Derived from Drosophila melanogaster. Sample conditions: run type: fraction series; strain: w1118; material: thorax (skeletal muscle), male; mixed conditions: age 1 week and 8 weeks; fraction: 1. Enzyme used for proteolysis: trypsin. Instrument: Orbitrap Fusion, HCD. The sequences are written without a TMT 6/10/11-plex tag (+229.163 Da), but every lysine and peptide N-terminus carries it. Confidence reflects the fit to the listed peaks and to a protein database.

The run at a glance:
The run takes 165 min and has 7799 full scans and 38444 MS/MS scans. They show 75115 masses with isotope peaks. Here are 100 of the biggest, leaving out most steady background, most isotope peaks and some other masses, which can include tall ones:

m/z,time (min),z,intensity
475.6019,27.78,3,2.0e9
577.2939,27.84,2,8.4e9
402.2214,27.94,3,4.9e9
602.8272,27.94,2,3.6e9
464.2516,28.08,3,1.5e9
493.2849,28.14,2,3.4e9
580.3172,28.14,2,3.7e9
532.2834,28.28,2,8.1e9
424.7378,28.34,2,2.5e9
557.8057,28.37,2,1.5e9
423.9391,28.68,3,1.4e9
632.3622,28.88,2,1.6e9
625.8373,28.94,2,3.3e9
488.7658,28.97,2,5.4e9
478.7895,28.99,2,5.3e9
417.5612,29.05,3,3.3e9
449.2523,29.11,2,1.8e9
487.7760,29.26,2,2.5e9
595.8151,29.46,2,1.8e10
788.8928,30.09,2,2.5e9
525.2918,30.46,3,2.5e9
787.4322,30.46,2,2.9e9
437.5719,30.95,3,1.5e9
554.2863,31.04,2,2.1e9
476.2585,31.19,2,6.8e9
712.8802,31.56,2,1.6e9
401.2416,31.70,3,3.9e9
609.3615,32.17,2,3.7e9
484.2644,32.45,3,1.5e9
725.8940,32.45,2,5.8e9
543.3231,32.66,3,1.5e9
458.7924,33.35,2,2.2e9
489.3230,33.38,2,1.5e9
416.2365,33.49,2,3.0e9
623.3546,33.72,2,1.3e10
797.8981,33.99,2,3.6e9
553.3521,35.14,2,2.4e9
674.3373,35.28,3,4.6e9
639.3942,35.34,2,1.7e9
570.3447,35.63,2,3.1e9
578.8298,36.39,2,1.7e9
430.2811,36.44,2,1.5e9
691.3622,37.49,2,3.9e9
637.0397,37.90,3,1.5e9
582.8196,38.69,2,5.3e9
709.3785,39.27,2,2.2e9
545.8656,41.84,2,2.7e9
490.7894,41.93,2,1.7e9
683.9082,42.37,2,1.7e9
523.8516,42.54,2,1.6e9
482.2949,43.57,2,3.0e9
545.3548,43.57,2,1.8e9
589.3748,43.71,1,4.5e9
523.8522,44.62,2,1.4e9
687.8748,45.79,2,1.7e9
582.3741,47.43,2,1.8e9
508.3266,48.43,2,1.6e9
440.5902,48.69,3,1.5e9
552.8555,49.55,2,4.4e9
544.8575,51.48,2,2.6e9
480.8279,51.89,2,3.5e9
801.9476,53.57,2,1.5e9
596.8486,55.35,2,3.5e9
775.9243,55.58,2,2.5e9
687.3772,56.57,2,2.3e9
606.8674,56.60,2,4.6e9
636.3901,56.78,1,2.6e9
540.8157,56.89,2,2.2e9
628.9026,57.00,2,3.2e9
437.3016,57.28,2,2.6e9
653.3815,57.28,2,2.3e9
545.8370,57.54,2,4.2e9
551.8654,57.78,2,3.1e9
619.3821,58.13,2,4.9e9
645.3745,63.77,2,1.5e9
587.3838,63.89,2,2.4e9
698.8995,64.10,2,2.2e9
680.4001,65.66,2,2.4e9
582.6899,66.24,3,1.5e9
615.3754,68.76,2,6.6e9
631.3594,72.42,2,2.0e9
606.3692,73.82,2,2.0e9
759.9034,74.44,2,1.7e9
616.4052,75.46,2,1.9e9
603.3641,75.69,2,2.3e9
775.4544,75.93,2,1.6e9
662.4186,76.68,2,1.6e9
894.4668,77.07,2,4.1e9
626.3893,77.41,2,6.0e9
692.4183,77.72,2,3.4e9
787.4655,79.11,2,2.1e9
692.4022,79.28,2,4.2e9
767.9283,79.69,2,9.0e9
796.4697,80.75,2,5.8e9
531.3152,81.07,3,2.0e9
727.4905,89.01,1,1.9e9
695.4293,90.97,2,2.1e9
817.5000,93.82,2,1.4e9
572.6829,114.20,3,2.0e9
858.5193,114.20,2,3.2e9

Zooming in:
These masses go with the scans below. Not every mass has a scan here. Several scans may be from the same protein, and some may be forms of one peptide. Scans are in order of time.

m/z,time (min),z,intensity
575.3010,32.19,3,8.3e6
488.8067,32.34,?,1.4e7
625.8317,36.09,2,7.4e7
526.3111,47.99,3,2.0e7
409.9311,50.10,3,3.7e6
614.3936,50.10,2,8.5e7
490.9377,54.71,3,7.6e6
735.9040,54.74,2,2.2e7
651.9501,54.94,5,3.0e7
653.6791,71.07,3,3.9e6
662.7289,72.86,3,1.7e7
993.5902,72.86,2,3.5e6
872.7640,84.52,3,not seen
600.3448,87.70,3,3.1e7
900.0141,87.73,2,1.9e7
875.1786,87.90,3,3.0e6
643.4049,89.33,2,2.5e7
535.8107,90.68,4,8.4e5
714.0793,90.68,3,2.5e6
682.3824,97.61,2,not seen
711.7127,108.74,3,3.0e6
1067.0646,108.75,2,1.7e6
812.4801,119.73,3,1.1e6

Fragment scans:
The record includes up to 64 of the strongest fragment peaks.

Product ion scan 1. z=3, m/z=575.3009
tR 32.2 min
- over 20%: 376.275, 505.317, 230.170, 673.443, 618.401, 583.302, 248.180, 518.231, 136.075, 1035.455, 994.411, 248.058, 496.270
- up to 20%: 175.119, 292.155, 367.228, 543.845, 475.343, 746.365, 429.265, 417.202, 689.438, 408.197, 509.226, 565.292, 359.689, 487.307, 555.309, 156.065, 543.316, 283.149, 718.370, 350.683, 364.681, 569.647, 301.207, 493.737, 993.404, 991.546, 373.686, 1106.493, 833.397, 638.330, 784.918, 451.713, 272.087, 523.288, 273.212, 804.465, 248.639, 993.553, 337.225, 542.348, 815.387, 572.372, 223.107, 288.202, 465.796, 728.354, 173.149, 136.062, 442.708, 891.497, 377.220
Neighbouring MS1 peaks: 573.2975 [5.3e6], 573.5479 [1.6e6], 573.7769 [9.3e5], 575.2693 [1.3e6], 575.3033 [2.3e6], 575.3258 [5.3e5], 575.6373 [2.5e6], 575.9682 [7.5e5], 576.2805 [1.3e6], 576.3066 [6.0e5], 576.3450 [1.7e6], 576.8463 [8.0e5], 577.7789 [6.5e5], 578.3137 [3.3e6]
Top candidate: HESYSSDALEK - confident, 99%
Source protein: DNA-binding protein modulo (mod, P13469)
Annotation:
- 376.275: y1
- 505.317: y2
- 230.170: tag ion
- 618.401: y3
- 583.302: b3
- 518.231: b7 2+
- 136.075: Y immonium
- 1035.455: b7
- 496.270: b2
- 292.155: b3 2+
- 367.228: b1
- 746.365: b4
- 417.202: b5 2+
- 689.438: y4
- 408.197: b5-H2O 2+
- 509.226: b7-H2O 2+
- 565.292: b3-H2O
- 487.307: y2-H2O
- 555.309: a3
- 283.149: b3-H2O 2+
- 718.370: a4
- 364.681: b4-H2O 2+
- 373.686: b4 2+
- 1106.493: b8
- 833.397: b5
- 451.713: b6-H2O 2+
- 804.465: y5
- 248.639: b2 2+
- 815.387: b5-H2O
- 728.354: b4-H2O
- 891.497: y6

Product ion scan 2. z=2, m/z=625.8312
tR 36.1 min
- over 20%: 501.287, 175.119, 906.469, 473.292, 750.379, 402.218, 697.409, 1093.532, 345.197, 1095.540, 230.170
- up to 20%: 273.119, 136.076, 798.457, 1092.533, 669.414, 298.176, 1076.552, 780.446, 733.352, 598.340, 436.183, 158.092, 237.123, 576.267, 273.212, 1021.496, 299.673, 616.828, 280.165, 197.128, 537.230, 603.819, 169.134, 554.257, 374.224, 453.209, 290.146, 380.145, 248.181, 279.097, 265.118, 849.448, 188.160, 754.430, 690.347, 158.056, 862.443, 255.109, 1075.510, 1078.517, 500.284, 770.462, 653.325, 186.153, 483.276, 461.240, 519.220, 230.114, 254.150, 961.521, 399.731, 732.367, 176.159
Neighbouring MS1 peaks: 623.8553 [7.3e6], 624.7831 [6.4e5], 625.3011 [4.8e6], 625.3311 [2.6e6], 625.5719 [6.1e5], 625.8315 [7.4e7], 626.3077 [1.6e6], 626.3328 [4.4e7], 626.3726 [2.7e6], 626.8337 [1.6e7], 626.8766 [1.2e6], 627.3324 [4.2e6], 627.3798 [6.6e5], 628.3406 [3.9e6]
Top candidate: DGVPVTYDR - confident, 99%
Source protein: EG:100G10.7 protein (Spg7, O76867)
Annotation:
- 501.287: b3
- 175.119: y1
- 906.469: y8
- 473.292: a3
- 750.379: y6
- 402.218: b2
- 697.409: b5
- 345.197: b1
- 230.170: tag ion
- 273.119: y2-NH3
- 136.076: Y immonium
- 798.457: b6
- 669.414: a5
- 298.176: internal-PVT
- 1076.552: b8
- 780.446: b6-H2O
- 733.352: y6-NH3
- 598.340: b4
- 436.183: y3-NH3
- 158.092: y1-NH3
- 237.123: internal-TY-CO
- 576.267: internal-PVTYD
- 616.828: prec-H2O 2+
- 280.165: internal-PVT-H2O
- 197.128: internal-VP
- 537.230: y4-NH3
- 169.134: internal-VP-CO
- 554.257: y4
- 374.224: a2
- 453.209: y3
- 290.146: y2
- 380.145: internal-TYD
- 279.097: internal-YD
- 265.118: internal-TY
- 849.448: y7
- 770.462: a6
- 653.325: y5
- 483.276: b3-H2O
- 461.240: internal-PVTY
- 254.150: internal-GVP
- 961.521: b7
- 732.367: y6-H2O

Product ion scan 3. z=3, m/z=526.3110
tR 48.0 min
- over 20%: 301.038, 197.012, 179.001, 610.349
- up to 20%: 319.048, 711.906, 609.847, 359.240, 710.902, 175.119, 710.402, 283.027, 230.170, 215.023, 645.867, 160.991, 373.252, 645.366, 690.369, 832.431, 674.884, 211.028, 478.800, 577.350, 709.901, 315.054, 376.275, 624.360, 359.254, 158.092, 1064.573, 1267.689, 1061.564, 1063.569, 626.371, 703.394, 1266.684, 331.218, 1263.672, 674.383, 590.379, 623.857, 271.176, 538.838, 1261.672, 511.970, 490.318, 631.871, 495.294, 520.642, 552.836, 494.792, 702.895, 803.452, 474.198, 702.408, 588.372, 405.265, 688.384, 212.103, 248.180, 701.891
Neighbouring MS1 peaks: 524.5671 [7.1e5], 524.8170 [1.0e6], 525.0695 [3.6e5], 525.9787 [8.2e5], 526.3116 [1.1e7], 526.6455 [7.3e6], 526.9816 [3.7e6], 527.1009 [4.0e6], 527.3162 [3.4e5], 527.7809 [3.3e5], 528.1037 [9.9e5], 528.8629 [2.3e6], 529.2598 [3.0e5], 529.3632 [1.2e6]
Top candidate: TGKPNFDALR - fairly confident, 90%
Source protein: Serine/threonine-protein phosphatase 2B catalytic subunit 1 (CanA1, P48456)
Annotation:
- 609.847: b7 2+
- 359.240: y3
- 175.119: y1
- 230.170: tag ion
- 373.252: b3 2+
- 645.366: b8 2+
- 832.431: y7
- 478.800: b5 2+
- 158.092: y1-NH3
- 331.218: b1
- 623.857: y9 2+
- 271.176: y2-NH3

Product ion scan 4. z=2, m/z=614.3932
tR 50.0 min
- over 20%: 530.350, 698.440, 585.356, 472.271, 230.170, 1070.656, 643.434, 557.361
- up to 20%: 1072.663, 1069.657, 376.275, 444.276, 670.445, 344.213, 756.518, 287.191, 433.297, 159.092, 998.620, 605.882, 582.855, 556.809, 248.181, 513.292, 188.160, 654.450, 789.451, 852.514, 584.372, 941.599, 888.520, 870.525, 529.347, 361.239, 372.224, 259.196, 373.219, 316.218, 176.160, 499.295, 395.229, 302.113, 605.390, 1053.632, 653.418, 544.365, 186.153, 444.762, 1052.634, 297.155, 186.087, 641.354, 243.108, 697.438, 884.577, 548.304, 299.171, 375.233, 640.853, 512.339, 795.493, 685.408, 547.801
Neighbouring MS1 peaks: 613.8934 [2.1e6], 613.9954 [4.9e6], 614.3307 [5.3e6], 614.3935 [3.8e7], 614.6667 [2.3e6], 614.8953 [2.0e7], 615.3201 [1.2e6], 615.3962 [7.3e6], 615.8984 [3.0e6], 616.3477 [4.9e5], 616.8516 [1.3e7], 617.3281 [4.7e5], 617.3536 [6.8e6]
Top candidate: GGQILPGK - confident, 99%
Source protein: RNA polymerase II transcriptional coactivator (Ssb-c31a, Q9VLR5)
Annotation:
- 530.350: y3
- 698.440: b5
- 585.356: b4
- 472.271: b3
- 230.170: tag ion
- 643.434: y4
- 557.361: a4
- 376.275: y1
- 444.276: a3
- 670.445: a5
- 344.213: b2
- 756.518: y5
- 287.191: b1
- 433.297: y2
- 605.882: prec-NH3 2+
- 852.514: b7
- 941.599: y7
- 259.196: a1
- 316.218: a2
- 605.390: prec-H2O 2+
- 186.087: internal-GQ
- 884.577: y6
- 299.171: internal-GQI
- 512.339: y3-H2O
- 795.493: b6

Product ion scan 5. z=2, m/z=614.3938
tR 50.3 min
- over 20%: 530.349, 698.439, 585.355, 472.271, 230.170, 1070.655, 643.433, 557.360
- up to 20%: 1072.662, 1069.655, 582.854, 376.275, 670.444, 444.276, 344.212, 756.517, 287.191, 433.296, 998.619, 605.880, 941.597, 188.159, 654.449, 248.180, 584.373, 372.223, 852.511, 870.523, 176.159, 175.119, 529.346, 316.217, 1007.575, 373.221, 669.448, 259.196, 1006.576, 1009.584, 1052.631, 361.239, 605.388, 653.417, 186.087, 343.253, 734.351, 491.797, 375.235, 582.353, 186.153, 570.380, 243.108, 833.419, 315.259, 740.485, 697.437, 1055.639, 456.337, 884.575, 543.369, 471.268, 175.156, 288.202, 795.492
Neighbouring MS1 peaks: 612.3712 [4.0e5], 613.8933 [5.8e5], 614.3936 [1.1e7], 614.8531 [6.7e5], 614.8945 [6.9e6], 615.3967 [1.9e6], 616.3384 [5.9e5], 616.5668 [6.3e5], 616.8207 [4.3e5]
Same precursor as scan 4 and at about the same time. The peaks in common include that scan's b7, y1, y2, y3, y4, y5, y6 and y7.
Top candidate: GGQILPGK - confident, 99%
Source protein: RNA polymerase II transcriptional coactivator (Ssb-c31a, Q9VLR5)
Annotation:
- 530.349: y3
- 698.439: b5
- 585.355: b4
- 472.271: b3
- 230.170: tag ion
- 643.433: y4
- 557.360: a4
- 376.275: y1
- 670.444: a5
- 444.276: a3
- 344.212: b2
- 756.517: y5
- 287.191: b1
- 433.296: y2
- 605.880: prec-NH3 2+
- 941.597: y7
- 852.511: b7
- 316.217: a2
- 259.196: a1
- 605.388: prec-H2O 2+
- 186.087: internal-GQ
- 884.575: y6
- 795.492: b6

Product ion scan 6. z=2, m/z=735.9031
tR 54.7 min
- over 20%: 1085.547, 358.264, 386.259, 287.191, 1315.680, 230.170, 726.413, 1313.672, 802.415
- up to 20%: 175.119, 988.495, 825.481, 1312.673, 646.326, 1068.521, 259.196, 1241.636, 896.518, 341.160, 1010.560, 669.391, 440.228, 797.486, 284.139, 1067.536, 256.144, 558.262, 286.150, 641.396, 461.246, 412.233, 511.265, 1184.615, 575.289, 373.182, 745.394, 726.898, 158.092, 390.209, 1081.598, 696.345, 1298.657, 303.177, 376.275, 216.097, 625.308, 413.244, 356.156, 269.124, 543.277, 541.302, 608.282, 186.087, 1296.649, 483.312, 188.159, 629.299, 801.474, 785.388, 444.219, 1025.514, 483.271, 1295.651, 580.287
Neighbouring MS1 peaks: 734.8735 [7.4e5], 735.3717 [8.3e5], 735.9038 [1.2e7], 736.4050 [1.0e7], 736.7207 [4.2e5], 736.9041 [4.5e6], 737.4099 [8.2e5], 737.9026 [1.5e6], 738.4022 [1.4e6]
Top candidate: GVPWGVANASQR - confident, 99%
Source protein: Syncrip, isoform O (Syp, A0A0B4KH24)
Annotation:
- 1085.547: y10
- 358.264: a2
- 386.259: b2
- 287.191: b1
- 230.170: tag ion
- 726.413: b5
- 802.415: y8
- 175.119: y1
- 988.495: y9
- 825.481: b6
- 646.326: y6
- 1068.521: y10-NH3
- 259.196: a1
- 896.518: b7
- 341.160: internal-PWG
- 1010.560: b8
- 669.391: b4
- 440.228: internal-VPWG
- 797.486: a6
- 284.139: internal-PW
- 1067.536: y10-H2O
- 256.144: internal-PW-CO
- 558.262: y5-NH3
- 286.150: y2-NH3
- 641.396: a4
- 461.246: y4
- 511.265: internal-PWGVA
- 1184.615: y11
- 575.289: y5
- 373.182: y3-NH3
- 745.394: y7
- 726.898: prec-H2O 2+
- 158.092: y1-NH3
- 390.209: y3
- 1081.598: b9
- 303.177: y2
- 216.097: internal-SQ
- 625.308: internal-PWGVAN
- 543.277: y10 2+
- 186.087: internal-AN
- 483.312: b3
- 629.299: y6-NH3
- 785.388: y8-NH3
- 444.219: y4-NH3

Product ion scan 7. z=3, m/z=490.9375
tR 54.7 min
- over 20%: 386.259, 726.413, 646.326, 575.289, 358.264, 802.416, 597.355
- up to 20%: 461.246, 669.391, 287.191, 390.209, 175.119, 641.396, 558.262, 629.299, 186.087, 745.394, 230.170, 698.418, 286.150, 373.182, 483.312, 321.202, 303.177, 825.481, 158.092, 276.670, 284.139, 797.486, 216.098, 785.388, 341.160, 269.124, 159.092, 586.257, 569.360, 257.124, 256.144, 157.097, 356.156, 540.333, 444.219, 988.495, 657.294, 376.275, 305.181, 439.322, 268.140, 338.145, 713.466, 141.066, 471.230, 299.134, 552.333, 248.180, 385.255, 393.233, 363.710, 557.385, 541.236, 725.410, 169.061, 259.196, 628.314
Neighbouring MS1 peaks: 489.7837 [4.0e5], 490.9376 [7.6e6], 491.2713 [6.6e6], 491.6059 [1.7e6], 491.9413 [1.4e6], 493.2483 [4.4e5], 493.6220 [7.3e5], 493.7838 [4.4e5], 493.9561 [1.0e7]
Same neutral mass as scan 6, at another charge and at about the same time. Shared peaks include that scan's y2, y3, y4, y5, y6, y7, y8 and y9.
Top candidate: GVPWGVANASQR - confident, 99%
Source protein: Syncrip, isoform O (Syp, A0A0B4KH24)
Annotation:
- 386.259: b2
- 726.413: b5
- 646.326: y6
- 575.289: y5
- 358.264: a2
- 802.416: y8
- 461.246: y4
- 669.391: b4
- 287.191: b1
- 390.209: y3
- 175.119: y1
- 641.396: a4
- 558.262: y5-NH3
- 629.299: y6-NH3
- 186.087: internal-AN
- 745.394: y7
- 230.170: tag ion
- 698.418: a5
- 286.150: y2-NH3
- 373.182: y3-NH3
- 483.312: b3
- 303.177: y2
- 825.481: b6
- 158.092: y1-NH3
- 284.139: internal-PW
- 797.486: a6
- 216.098: internal-SQ
- 785.388: y8-NH3
- 341.160: internal-PWG
- 159.092: W immonium
- 257.124: internal-ANA
- 256.144: internal-PW-CO
- 157.097: internal-GV
- 444.219: y4-NH3
- 988.495: y9
- 259.196: a1
- 628.314: y6-H2O

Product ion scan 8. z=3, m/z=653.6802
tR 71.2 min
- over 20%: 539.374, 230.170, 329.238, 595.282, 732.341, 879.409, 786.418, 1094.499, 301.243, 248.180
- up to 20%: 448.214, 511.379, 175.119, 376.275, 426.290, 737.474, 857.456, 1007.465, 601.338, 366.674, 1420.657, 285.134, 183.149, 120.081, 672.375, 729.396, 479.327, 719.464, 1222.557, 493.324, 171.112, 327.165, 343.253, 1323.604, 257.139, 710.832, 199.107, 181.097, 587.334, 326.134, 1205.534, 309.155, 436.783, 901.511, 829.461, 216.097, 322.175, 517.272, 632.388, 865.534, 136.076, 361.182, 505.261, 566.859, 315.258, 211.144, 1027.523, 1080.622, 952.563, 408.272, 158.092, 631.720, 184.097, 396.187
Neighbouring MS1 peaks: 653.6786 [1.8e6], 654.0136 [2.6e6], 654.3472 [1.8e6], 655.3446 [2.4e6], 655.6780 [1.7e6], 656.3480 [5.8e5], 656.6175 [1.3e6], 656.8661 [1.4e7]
Top candidate: VPIPTQSQFHFSGER - confident, 99%
Source protein: FAD-dependent oxidoreductase domain-containing protein 1 homolog (l(2)37Bb, Q9VJ10)
Annotation:
- 539.374: b3
- 230.170: tag ion
- 329.238: b1
- 595.282: y5
- 732.341: y6
- 879.409: y7
- 1094.499: y9
- 301.243: a1
- 448.214: y4
- 511.379: a3
- 175.119: y1
- 426.290: b2
- 737.474: b5
- 1007.465: y8
- 366.674: y6 2+
- 1420.657: y12
- 285.134: internal-FH
- 183.149: internal-PI-CO
- 120.081: F immonium
- 719.464: b5-H2O
- 1222.557: y10
- 171.112: internal-PT-CO
- 327.165: internal-PTQ
- 1323.604: y11
- 257.139: internal-FH-CO
- 710.832: y12 2+
- 199.107: internal-PT
- 181.097: y3 2+
- 1205.534: y10-NH3
- 309.155: internal-PTQ-H2O
- 216.097: y4-NH3 2+
- 865.534: b6
- 361.182: y3
- 211.144: internal-PI
- 1080.622: b8
- 952.563: b7
- 158.092: y1-NH3

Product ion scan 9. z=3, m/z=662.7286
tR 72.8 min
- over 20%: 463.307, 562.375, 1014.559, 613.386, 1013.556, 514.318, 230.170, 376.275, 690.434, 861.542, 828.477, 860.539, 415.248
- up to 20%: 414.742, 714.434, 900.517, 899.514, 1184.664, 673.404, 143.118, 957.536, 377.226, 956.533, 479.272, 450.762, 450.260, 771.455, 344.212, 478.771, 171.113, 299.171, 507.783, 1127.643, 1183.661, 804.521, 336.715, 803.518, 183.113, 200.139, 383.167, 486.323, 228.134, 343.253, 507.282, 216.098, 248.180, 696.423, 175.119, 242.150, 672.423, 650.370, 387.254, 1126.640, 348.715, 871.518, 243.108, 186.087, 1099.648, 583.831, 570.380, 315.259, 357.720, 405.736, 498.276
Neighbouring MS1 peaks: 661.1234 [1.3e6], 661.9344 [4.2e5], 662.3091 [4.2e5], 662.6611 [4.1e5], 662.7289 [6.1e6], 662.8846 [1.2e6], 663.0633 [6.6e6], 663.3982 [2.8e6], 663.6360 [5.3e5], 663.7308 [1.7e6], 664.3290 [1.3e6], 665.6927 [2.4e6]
Top candidate: NAVVTGGAGGIGLQVSK - confident, 99%
Source protein: Fat body protein 2 (Pdh, Q9VV42)
Annotation:
- 463.307: y2
- 562.375: y3
- 1014.559: b10 M+1
- 613.386: b4
- 1013.556: b10
- 514.318: b3
- 230.170: tag ion
- 376.275: y1
- 690.434: y4
- 828.477: b7
- 860.539: y6
- 415.248: b2
- 714.434: b5
- 900.517: b8 M+1
- 899.514: b8
- 673.404: y4-NH3
- 143.118: internal-AV-CO
- 957.536: b9 M+1
- 956.533: b9
- 771.455: b6
- 344.212: b1
- 171.113: internal-AV
- 299.171: internal-GLQ
- 1183.661: b12
- 336.715: y4-H2O 2+
- 803.518: y5
- 200.139: internal-QV-CO
- 486.323: a3
- 228.134: internal-QV
- 216.098: internal-TGG
- 696.423: b5-H2O
- 242.150: internal-LQ
- 672.423: y4-H2O
- 387.254: a2
- 1126.640: b11
- 871.518: a8
- 243.108: internal-GGAG
- 186.087: internal-GGA

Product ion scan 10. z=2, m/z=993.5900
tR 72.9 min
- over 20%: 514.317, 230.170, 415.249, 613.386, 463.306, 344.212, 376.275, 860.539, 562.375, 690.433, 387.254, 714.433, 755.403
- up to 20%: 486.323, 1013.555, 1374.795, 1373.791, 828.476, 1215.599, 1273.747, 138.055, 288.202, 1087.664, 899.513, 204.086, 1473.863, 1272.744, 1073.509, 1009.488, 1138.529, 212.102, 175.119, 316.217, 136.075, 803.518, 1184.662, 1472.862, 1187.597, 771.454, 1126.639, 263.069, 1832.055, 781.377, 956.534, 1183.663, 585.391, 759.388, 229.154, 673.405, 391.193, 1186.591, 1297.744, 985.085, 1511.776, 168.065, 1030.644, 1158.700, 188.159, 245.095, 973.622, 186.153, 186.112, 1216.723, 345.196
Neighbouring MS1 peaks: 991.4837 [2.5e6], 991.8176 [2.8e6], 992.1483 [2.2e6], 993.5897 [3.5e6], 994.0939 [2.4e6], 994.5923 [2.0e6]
The same neutral mass as scan 9, at another charge and at about the same time. The peaks in common include scan 9's b11, b12, y1, y2, y3, y4, y5 and y6.
Top candidate: NAVVTGGAGGIGLQVSK - confident, 99%
Source protein: Fat body protein 2 (Pdh, Q9VV42)
Annotation:
- 514.317: b3
- 230.170: tag ion
- 415.249: b2
- 613.386: b4
- 463.306: y2
- 344.212: b1
- 376.275: y1
- 860.539: y6
- 562.375: y3
- 690.433: y4
- 387.254: a2
- 714.433: b5
- 486.323: a3
- 1013.555: b10
- 1374.795: y13 M+1
- 1373.791: y13
- 828.476: b7
- 1273.747: y12 M+1
- 1087.664: y9
- 899.513: b8
- 1473.863: y14 M+1
- 1272.744: y12
- 316.217: a1
- 803.518: y5
- 1184.662: b12 M+1
- 1472.862: y14
- 771.454: b6
- 1126.639: b11
- 956.534: b9
- 1183.663: b12
- 585.391: a4
- 673.405: y4-NH3
- 985.085: prec-NH3 2+
- 1030.644: y8
- 1158.700: y10
- 973.622: y7

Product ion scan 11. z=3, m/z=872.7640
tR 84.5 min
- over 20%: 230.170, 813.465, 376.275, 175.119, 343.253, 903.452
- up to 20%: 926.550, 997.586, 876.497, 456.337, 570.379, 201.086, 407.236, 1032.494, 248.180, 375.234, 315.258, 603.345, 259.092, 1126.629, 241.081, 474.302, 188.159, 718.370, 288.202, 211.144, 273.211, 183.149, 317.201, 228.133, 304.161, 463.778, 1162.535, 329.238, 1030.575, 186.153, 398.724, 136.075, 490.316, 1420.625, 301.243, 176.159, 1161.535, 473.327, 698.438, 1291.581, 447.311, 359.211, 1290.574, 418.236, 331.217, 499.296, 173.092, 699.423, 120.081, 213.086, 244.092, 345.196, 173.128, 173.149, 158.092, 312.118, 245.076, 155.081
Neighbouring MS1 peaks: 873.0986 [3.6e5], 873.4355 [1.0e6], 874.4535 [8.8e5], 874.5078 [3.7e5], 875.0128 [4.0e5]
Top candidate: LINQDLAEAEEEEGQDEVSLR - confident, 99%
Source protein: FI19708p1 (MFS10, Q9VYG7)
Annotation:
- 230.170: tag ion
- 813.465: b5
- 175.119: y1
- 343.253: b1
- 903.452: y8
- 926.550: b6
- 997.586: b7
- 456.337: b2
- 570.379: b3
- 201.086: internal-AE
- 1032.494: y9
- 375.234: y3
- 315.258: a1
- 603.345: y5
- 259.092: internal-EE
- 1126.629: b8
- 241.081: internal-EE-H2O
- 474.302: y4
- 718.370: y6
- 288.202: y2
- 228.133: internal-IN
- 1162.535: y10 M+1
- 1161.535: y10
- 698.438: b4
- 1291.581: y11 M+1
- 1290.574: y11
- 173.092: internal-AE-CO
- 244.092: internal-QD
- 158.092: y1-NH3
- 245.076: internal-DE

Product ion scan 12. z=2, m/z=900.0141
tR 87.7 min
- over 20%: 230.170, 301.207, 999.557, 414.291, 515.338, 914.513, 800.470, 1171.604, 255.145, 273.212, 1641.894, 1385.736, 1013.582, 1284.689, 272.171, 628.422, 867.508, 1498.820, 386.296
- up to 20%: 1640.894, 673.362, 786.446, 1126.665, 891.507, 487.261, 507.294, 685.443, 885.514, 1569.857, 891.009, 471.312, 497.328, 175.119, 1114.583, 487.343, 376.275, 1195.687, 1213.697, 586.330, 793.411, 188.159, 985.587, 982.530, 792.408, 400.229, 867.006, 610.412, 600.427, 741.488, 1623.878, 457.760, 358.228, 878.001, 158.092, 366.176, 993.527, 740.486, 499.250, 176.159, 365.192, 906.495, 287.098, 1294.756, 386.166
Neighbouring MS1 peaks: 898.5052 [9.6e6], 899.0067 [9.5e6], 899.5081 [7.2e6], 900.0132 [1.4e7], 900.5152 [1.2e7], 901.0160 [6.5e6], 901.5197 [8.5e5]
Top candidate: ALTLGDNVLSVSQPR - confident, 99%
Source protein: DNA-binding protein modulo (mod, P13469)
Annotation:
- 230.170: tag ion
- 301.207: b1
- 999.557: y9
- 414.291: b2
- 515.338: b3
- 914.513: b7
- 800.470: b6
- 1171.604: y11
- 255.145: y2-NH3
- 273.212: a1
- 1385.736: y13
- 1013.582: b8
- 1284.689: y12
- 272.171: y2
- 628.422: b4
- 867.508: y8-H2O
- 1498.820: y14
- 386.296: a2
- 673.362: y6
- 786.446: y7
- 1126.665: b9
- 891.507: prec-NH3 2+
- 487.261: y4
- 685.443: b5
- 885.514: y8
- 891.009: prec-H2O 2+
- 497.328: b3-H2O
- 175.119: y1
- 1114.583: y10
- 487.343: a3
- 1195.687: b10-H2O
- 1213.697: b10
- 586.330: y5
- 985.587: a8
- 982.530: y9-NH3
- 400.229: y3
- 610.412: b4-H2O
- 600.427: a4
- 158.092: y1-NH3
- 287.098: internal-GDN
- 1294.756: b11-H2O
- 386.166: internal-GDNV

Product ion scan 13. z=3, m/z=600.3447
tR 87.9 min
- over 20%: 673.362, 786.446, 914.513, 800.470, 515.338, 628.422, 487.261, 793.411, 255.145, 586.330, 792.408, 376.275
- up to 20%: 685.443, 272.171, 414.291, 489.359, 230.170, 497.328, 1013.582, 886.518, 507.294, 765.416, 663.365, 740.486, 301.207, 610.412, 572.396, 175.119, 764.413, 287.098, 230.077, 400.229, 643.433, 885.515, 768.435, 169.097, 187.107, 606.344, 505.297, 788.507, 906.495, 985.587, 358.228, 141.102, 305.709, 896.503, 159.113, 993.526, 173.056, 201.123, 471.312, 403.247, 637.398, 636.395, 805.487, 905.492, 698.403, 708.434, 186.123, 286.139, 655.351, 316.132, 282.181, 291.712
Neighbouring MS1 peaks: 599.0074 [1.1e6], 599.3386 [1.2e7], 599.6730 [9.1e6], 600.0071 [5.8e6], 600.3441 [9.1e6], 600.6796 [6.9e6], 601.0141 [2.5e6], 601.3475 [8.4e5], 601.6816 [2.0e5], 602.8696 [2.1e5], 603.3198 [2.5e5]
Same neutral mass as scan 12, in a different charge state and at about the same time. Recurring here: that scan's y1, y2, y3, y4, y5, y6, y7 and y8.
Top candidate: ALTLGDNVLSVSQPR - confident, 99%
Source protein: DNA-binding protein modulo (mod, P13469)
Annotation:
- 673.362: y6
- 786.446: y7
- 914.513: b7
- 800.470: b6
- 515.338: b3
- 628.422: b4
- 487.261: y4
- 255.145: y2-NH3
- 586.330: y5
- 685.443: b5
- 272.171: y2
- 414.291: b2
- 230.170: tag ion
- 497.328: b3-H2O
- 1013.582: b8
- 886.518: a7
- 301.207: b1
- 610.412: b4-H2O
- 175.119: y1
- 287.098: internal-GDN
- 230.077: internal-DN
- 400.229: y3
- 885.515: y8
- 768.435: y7-H2O
- 169.097: internal-SV-H2O
- 187.107: internal-SV
- 985.587: a8
- 896.503: b7-H2O
- 159.113: internal-SV-CO
- 173.056: internal-GD
- 201.123: internal-LS
- 286.139: internal-LGD
- 655.351: y6-H2O
Another precursor seems to contribute: GAFTGEISPAM(ox)LK/3 at m/z 599.34, with b2 358.228, y1 376.275, y2 489.359, b3 505.297, b4 606.344, y3 636.395, b5 663.365, b6 792.408, b7 905.492

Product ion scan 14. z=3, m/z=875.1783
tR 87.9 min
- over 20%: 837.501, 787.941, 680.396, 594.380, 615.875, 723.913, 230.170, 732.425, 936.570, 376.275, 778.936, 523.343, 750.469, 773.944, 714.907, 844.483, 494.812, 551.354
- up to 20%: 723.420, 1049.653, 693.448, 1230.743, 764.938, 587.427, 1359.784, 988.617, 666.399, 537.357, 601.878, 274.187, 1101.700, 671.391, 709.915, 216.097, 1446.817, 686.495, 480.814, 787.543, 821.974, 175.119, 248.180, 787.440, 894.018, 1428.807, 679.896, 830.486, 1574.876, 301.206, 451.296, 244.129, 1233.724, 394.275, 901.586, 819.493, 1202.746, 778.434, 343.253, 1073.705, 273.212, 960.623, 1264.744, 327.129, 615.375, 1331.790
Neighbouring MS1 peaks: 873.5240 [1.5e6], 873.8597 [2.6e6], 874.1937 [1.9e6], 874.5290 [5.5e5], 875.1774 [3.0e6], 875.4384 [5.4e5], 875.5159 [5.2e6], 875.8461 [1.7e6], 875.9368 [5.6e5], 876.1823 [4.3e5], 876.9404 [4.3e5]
Top candidate: KVTGGSLEESQLVSGVAFK - confident, 99%
Source protein: T-complex protein 1 subunit eta (CCT7, Q9VHL2)
Annotation:
- 837.501: y6
- 787.941: b11 2+
- 680.396: b9 2+
- 594.380: y3
- 615.875: b8 2+
- 723.913: b10 2+
- 230.170: tag ion
- 936.570: y7
- 376.275: y1
- 778.936: b11-H2O 2+
- 523.343: y2
- 750.469: y5
- 714.907: b10-H2O 2+
- 844.483: b12 2+
- 494.812: b6 2+
- 551.354: b7 2+
- 1049.653: y8
- 693.448: y4
- 1230.743: b8
- 587.427: b1
- 1359.784: b9
- 988.617: b6
- 1101.700: b7
- 671.391: b9-H2O 2+
- 216.097: internal-SQ
- 1446.817: b10
- 686.495: b2
- 787.543: b3
- 894.018: b13 2+
- 1428.807: b10-H2O
- 1574.876: b11
- 451.296: b5 2+
- 244.129: internal-VSG
- 394.275: b3 2+
- 901.586: b5
- 819.493: y6-H2O
- 1202.746: a8
- 1073.705: a7
- 960.623: a6
- 1264.744: y10
- 1331.790: a9

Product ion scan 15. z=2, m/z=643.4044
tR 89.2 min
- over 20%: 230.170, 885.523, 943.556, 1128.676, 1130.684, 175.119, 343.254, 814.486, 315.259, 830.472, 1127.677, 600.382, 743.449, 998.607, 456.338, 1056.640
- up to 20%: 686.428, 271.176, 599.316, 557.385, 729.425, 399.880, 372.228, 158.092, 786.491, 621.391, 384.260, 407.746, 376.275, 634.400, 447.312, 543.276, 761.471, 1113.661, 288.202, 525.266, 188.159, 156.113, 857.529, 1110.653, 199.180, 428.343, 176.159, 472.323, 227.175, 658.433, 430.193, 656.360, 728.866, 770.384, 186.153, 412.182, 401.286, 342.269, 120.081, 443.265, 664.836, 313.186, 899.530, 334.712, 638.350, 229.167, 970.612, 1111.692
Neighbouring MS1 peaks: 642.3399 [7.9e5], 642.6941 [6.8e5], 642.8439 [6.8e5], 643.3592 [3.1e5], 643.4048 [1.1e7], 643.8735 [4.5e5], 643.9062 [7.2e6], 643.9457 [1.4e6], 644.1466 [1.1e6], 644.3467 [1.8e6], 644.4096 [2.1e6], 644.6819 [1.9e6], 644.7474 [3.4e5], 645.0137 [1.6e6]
Top candidate: IITEGAALLR - confident, 99%
Source protein: Serine/threonine-protein phosphatase 2B catalytic subunit 1 (CanA1, P48456)
Annotation:
- 230.170: tag ion
- 885.523: b7
- 943.556: y9
- 175.119: y1
- 343.254: b1
- 814.486: b6
- 315.259: a1
- 830.472: y8
- 600.382: y6
- 743.449: b5
- 998.607: b8
- 456.338: b2
- 686.428: b4
- 271.176: y2-NH3
- 557.385: b3
- 729.425: y7
- 158.092: y1-NH3
- 786.491: a6
- 384.260: y3-NH3
- 634.400: prec-H2O 2+
- 288.202: y2
- 857.529: a7
- 199.180: internal-LL-CO
- 428.343: a2
- 472.323: y4
- 227.175: internal-LL
- 658.433: a4
- 401.286: y3
- 313.186: internal-GAAL
- 970.612: a8
- 1111.692: b9

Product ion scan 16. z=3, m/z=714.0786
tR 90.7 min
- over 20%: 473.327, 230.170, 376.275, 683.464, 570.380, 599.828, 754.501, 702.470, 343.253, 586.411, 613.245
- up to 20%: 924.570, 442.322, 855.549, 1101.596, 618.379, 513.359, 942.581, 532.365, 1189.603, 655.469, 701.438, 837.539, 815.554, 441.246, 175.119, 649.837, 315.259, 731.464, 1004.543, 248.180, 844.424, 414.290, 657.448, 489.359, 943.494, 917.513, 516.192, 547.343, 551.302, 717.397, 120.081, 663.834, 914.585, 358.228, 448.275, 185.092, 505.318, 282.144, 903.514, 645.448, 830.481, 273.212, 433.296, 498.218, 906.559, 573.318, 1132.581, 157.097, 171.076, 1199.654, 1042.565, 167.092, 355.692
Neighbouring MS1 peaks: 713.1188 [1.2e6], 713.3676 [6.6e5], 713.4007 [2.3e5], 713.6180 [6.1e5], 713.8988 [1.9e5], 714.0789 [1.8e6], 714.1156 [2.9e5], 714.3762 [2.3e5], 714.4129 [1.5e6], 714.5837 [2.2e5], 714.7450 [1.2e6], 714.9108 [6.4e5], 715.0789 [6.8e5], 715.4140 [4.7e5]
Top candidate: LVAGLATSPPSSEDLPK - confident, 99%
Source protein: Putative apoptosis-inducing factor 1, mitochondrial (AIF, Q9VQ79)
Annotation:
- 473.327: y2
- 230.170: tag ion
- 376.275: y1
- 683.464: b5
- 570.380: b4
- 599.828: y9 2+
- 754.501: b6
- 343.253: b1
- 586.411: y3
- 613.245: internal-PPSSED
- 924.570: b8-H2O
- 442.322: b2
- 855.549: b7
- 1101.596: y8
- 513.359: b3
- 942.581: b8
- 655.469: a5
- 701.438: y4
- 837.539: b7-H2O
- 315.259: a1
- 1004.543: y7
- 917.513: y6
- 516.192: internal-PSSED
- 551.302: y8 2+
- 914.585: a8
- 185.092: internal-SP
- 282.144: internal-SPP
- 830.481: y5
- 498.218: internal-PPSSE
- 157.097: internal-SP-CO

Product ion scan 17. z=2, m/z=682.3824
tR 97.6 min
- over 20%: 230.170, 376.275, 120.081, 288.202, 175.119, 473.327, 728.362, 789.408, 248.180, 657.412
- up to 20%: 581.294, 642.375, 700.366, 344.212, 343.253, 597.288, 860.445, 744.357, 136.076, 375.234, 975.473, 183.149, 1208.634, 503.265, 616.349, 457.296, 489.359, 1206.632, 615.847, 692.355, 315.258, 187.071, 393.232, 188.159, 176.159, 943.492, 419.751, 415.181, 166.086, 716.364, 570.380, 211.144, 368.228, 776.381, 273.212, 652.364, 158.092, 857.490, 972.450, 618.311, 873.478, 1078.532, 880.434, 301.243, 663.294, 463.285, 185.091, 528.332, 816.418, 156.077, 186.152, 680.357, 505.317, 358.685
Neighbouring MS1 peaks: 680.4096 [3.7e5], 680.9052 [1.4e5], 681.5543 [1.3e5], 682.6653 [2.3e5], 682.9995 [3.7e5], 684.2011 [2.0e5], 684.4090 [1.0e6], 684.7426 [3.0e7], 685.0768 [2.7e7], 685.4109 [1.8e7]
Top candidate: NYPEFVPLR - leaning, 80%
Source protein: V-type proton ATPase catalytic subunit A isoform 1 (Vha68-1, P48602), if the peptide is right
Annotation:
- 230.170: tag ion
- 120.081: F immonium
- 288.202: y2
- 175.119: y1
- 344.212: b1
- 136.076: Y immonium
- 368.228: y3-NH3
- 158.092: y1-NH3
- 857.490: y7
- 880.434: b5

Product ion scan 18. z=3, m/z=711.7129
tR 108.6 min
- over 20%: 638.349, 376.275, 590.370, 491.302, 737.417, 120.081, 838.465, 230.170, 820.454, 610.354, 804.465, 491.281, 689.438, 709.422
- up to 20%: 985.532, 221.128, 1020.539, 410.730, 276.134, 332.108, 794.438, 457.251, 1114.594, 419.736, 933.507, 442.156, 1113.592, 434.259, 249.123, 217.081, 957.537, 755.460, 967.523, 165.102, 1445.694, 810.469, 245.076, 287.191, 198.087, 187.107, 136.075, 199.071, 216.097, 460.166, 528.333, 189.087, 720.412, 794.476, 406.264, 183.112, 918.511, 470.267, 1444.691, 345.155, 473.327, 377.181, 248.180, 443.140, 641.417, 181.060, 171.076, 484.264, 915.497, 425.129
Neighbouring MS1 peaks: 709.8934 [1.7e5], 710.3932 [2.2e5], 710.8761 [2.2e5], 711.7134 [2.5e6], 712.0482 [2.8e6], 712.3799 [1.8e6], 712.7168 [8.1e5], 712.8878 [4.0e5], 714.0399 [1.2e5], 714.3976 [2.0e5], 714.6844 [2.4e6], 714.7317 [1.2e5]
Top candidate: GFGFVTFQSEDVVDK - confident, 99%
Source protein: RNA-binding protein Musashi homolog Rbp6 (Rbp6, Q9VVE5)
Annotation:
- 638.349: b4
- 376.275: y1
- 590.370: y3
- 491.302: y2
- 737.417: b5
- 120.081: F immonium
- 838.465: b6
- 230.170: tag ion
- 820.454: b6-H2O
- 610.354: a4
- 804.465: y5
- 491.281: b3
- 689.438: y4
- 709.422: a5
- 985.532: b7
- 221.128: internal-TF-CO
- 1020.539: y7
- 276.134: internal-FQ
- 332.108: internal-SED
- 1114.594: b8 M+1
- 933.507: y6
- 1113.592: b8
- 434.259: b2
- 249.123: internal-TF
- 217.081: internal-SE
- 957.537: a7
- 967.523: b7-H2O
- 1445.694: b11 M+1
- 810.469: a6
- 245.076: internal-ED
- 287.191: b1
- 198.087: internal-QS-H2O
- 199.071: internal-SE-H2O
- 216.097: internal-QS
- 460.166: internal-QSED
- 189.087: internal-SE-CO
- 406.264: a2
- 1444.691: b11
- 377.181: internal-TFQ
- 915.497: y6-H2O

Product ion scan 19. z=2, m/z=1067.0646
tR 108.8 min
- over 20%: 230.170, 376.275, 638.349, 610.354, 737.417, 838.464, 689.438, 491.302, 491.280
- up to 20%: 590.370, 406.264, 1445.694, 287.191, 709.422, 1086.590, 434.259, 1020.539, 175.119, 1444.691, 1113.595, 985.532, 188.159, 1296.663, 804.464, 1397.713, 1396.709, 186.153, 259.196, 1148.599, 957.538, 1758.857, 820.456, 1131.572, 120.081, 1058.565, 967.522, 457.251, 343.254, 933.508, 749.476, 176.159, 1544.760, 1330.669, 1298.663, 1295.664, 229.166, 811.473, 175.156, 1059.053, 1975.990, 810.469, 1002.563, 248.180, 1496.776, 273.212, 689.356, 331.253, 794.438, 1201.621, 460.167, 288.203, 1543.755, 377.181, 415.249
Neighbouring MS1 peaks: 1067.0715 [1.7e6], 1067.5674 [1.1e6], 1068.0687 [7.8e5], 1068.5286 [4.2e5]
The same neutral mass as scan 18, at another charge and at about the same time. Recurring here: scan 18's b11, y1, y2, y3, y4, y5, y6 and y7.
Top candidate: GFGFVTFQSEDVVDK - confident, 99%
Source protein: RNA-binding protein Musashi homolog Rbp6 (Rbp6, Q9VVE5)
Annotation:
- 230.170: tag ion
- 376.275: y1
- 638.349: b4
- 610.354: a4
- 737.417: b5
- 838.464: b6
- 689.438: y4
- 491.302: y2
- 491.280: b3
- 590.370: y3
- 406.264: a2
- 1445.694: b11 M+1
- 287.191: b1
- 709.422: a5
- 434.259: b2
- 1020.539: y7
- 1444.691: b11
- 1113.595: b8
- 985.532: b7
- 804.464: y5
- 1397.713: y10 M+1
- 1396.709: y10
- 259.196: a1
- 1148.599: y8
- 957.538: a7
- 820.456: b6-H2O
- 1131.572: y8-NH3
- 120.081: F immonium
- 967.522: b7-H2O
- 933.508: y6
- 1544.760: b12 M+1
- 1295.664: y9
- 811.473: a6 M+1
- 810.469: a6
- 460.167: internal-QSED
- 1543.755: b12
- 377.181: internal-TFQ

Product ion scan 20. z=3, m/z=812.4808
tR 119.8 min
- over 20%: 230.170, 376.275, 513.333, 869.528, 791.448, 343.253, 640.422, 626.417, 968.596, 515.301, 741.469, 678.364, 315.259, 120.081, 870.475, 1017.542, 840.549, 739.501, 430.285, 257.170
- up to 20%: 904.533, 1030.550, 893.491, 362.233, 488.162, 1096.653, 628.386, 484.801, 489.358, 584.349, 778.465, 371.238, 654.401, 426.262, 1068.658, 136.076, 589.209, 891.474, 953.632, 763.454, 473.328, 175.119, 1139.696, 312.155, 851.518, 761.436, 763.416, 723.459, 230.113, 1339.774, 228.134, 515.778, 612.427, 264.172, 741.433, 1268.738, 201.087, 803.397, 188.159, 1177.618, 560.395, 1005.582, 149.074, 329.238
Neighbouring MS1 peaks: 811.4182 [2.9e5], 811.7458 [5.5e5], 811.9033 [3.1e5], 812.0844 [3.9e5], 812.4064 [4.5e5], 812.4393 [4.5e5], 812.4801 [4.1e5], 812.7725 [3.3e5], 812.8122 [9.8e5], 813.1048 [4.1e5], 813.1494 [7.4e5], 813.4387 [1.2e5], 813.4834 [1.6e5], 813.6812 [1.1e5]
Top candidate: ISPLTQVQAEADLTLLHK - confident, 99%
Source protein: LD30995p (Dmel\CG10098, Q9VI64)
Annotation:
- 230.170: tag ion
- 376.275: y1
- 513.333: y2
- 869.528: b6
- 343.253: b1
- 640.422: b4
- 626.417: y3
- 968.596: b7
- 741.469: b5
- 315.259: a1
- 840.549: y5
- 739.501: y4
- 430.285: b2
- 257.170: y2 2+
- 1096.653: b8
- 1068.658: y7
- 953.632: y6
- 1139.696: y8
- 851.518: b6-H2O
- 723.459: b5-H2O
- 230.113: internal-TQ
- 1339.774: y10
- 228.134: internal-QV
- 612.427: a4
- 1268.738: y9
- 201.087: internal-AE

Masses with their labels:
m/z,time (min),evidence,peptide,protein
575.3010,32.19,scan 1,HESYSSDALEK,mod
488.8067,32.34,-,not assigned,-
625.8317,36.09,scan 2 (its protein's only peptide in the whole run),DGVPVTYDR,Spg7 (rests on one peptide)
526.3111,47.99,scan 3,TGKPNFDALR,CanA1
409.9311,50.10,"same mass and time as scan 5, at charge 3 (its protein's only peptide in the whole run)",GGQILPGK,Ssb-c31a (rests on one peptide)
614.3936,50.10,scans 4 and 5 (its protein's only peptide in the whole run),GGQILPGK,Ssb-c31a (rests on one peptide)
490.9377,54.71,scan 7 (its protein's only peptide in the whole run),GVPWGVANASQR,Syp (rests on one peptide)
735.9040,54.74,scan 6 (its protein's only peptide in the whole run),GVPWGVANASQR,Syp (rests on one peptide)
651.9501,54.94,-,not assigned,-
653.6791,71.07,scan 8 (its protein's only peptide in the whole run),VPIPTQSQFHFSGER,l(2)37Bb (rests on one peptide)
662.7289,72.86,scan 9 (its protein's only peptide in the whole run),NAVVTGGAGGIGLQVSK,Pdh (rests on one peptide)
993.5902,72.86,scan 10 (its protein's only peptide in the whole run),NAVVTGGAGGIGLQVSK,Pdh (rests on one peptide)
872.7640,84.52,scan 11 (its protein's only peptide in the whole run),LINQDLAEAEEEEGQDEVSLR,MFS10 (rests on one peptide)
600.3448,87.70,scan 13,ALTLGDNVLSVSQPR,mod
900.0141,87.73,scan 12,ALTLGDNVLSVSQPR,mod
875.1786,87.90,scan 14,KVTGGSLEESQLVSGVAFK,CCT7
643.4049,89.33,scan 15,IITEGAALLR,CanA1
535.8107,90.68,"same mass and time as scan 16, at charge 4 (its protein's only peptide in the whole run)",LVAGLATSPPSSEDLPK,AIF (rests on one peptide)
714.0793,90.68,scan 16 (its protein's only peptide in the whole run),LVAGLATSPPSSEDLPK,AIF (rests on one peptide)
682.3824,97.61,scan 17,NYPEFVPLR (uncertain),"Vha68-1, if the peptide is right"
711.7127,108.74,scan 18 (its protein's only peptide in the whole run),GFGFVTFQSEDVVDK,Rbp6 (rests on one peptide)
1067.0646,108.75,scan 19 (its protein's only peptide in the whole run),GFGFVTFQSEDVVDK,Rbp6 (rests on one peptide)
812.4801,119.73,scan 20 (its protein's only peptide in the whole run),ISPLTQVQAEADLTLLHK,LD30995p (Q9VI64) (rests on one peptide)

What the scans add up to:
- Scans 1, 12 and 13: 2 peptides of DNA-binding protein modulo (mod, P13469). These scans cover residues 236-250 and 350-360 of its 542 residues.
- Scans 3 and 15: 2 peptides of Serine/threonine-protein phosphatase 2B catalytic subunit 1 (CanA1, P48456). These scans cover residues 78-87 and 104-113 of its 622 residues.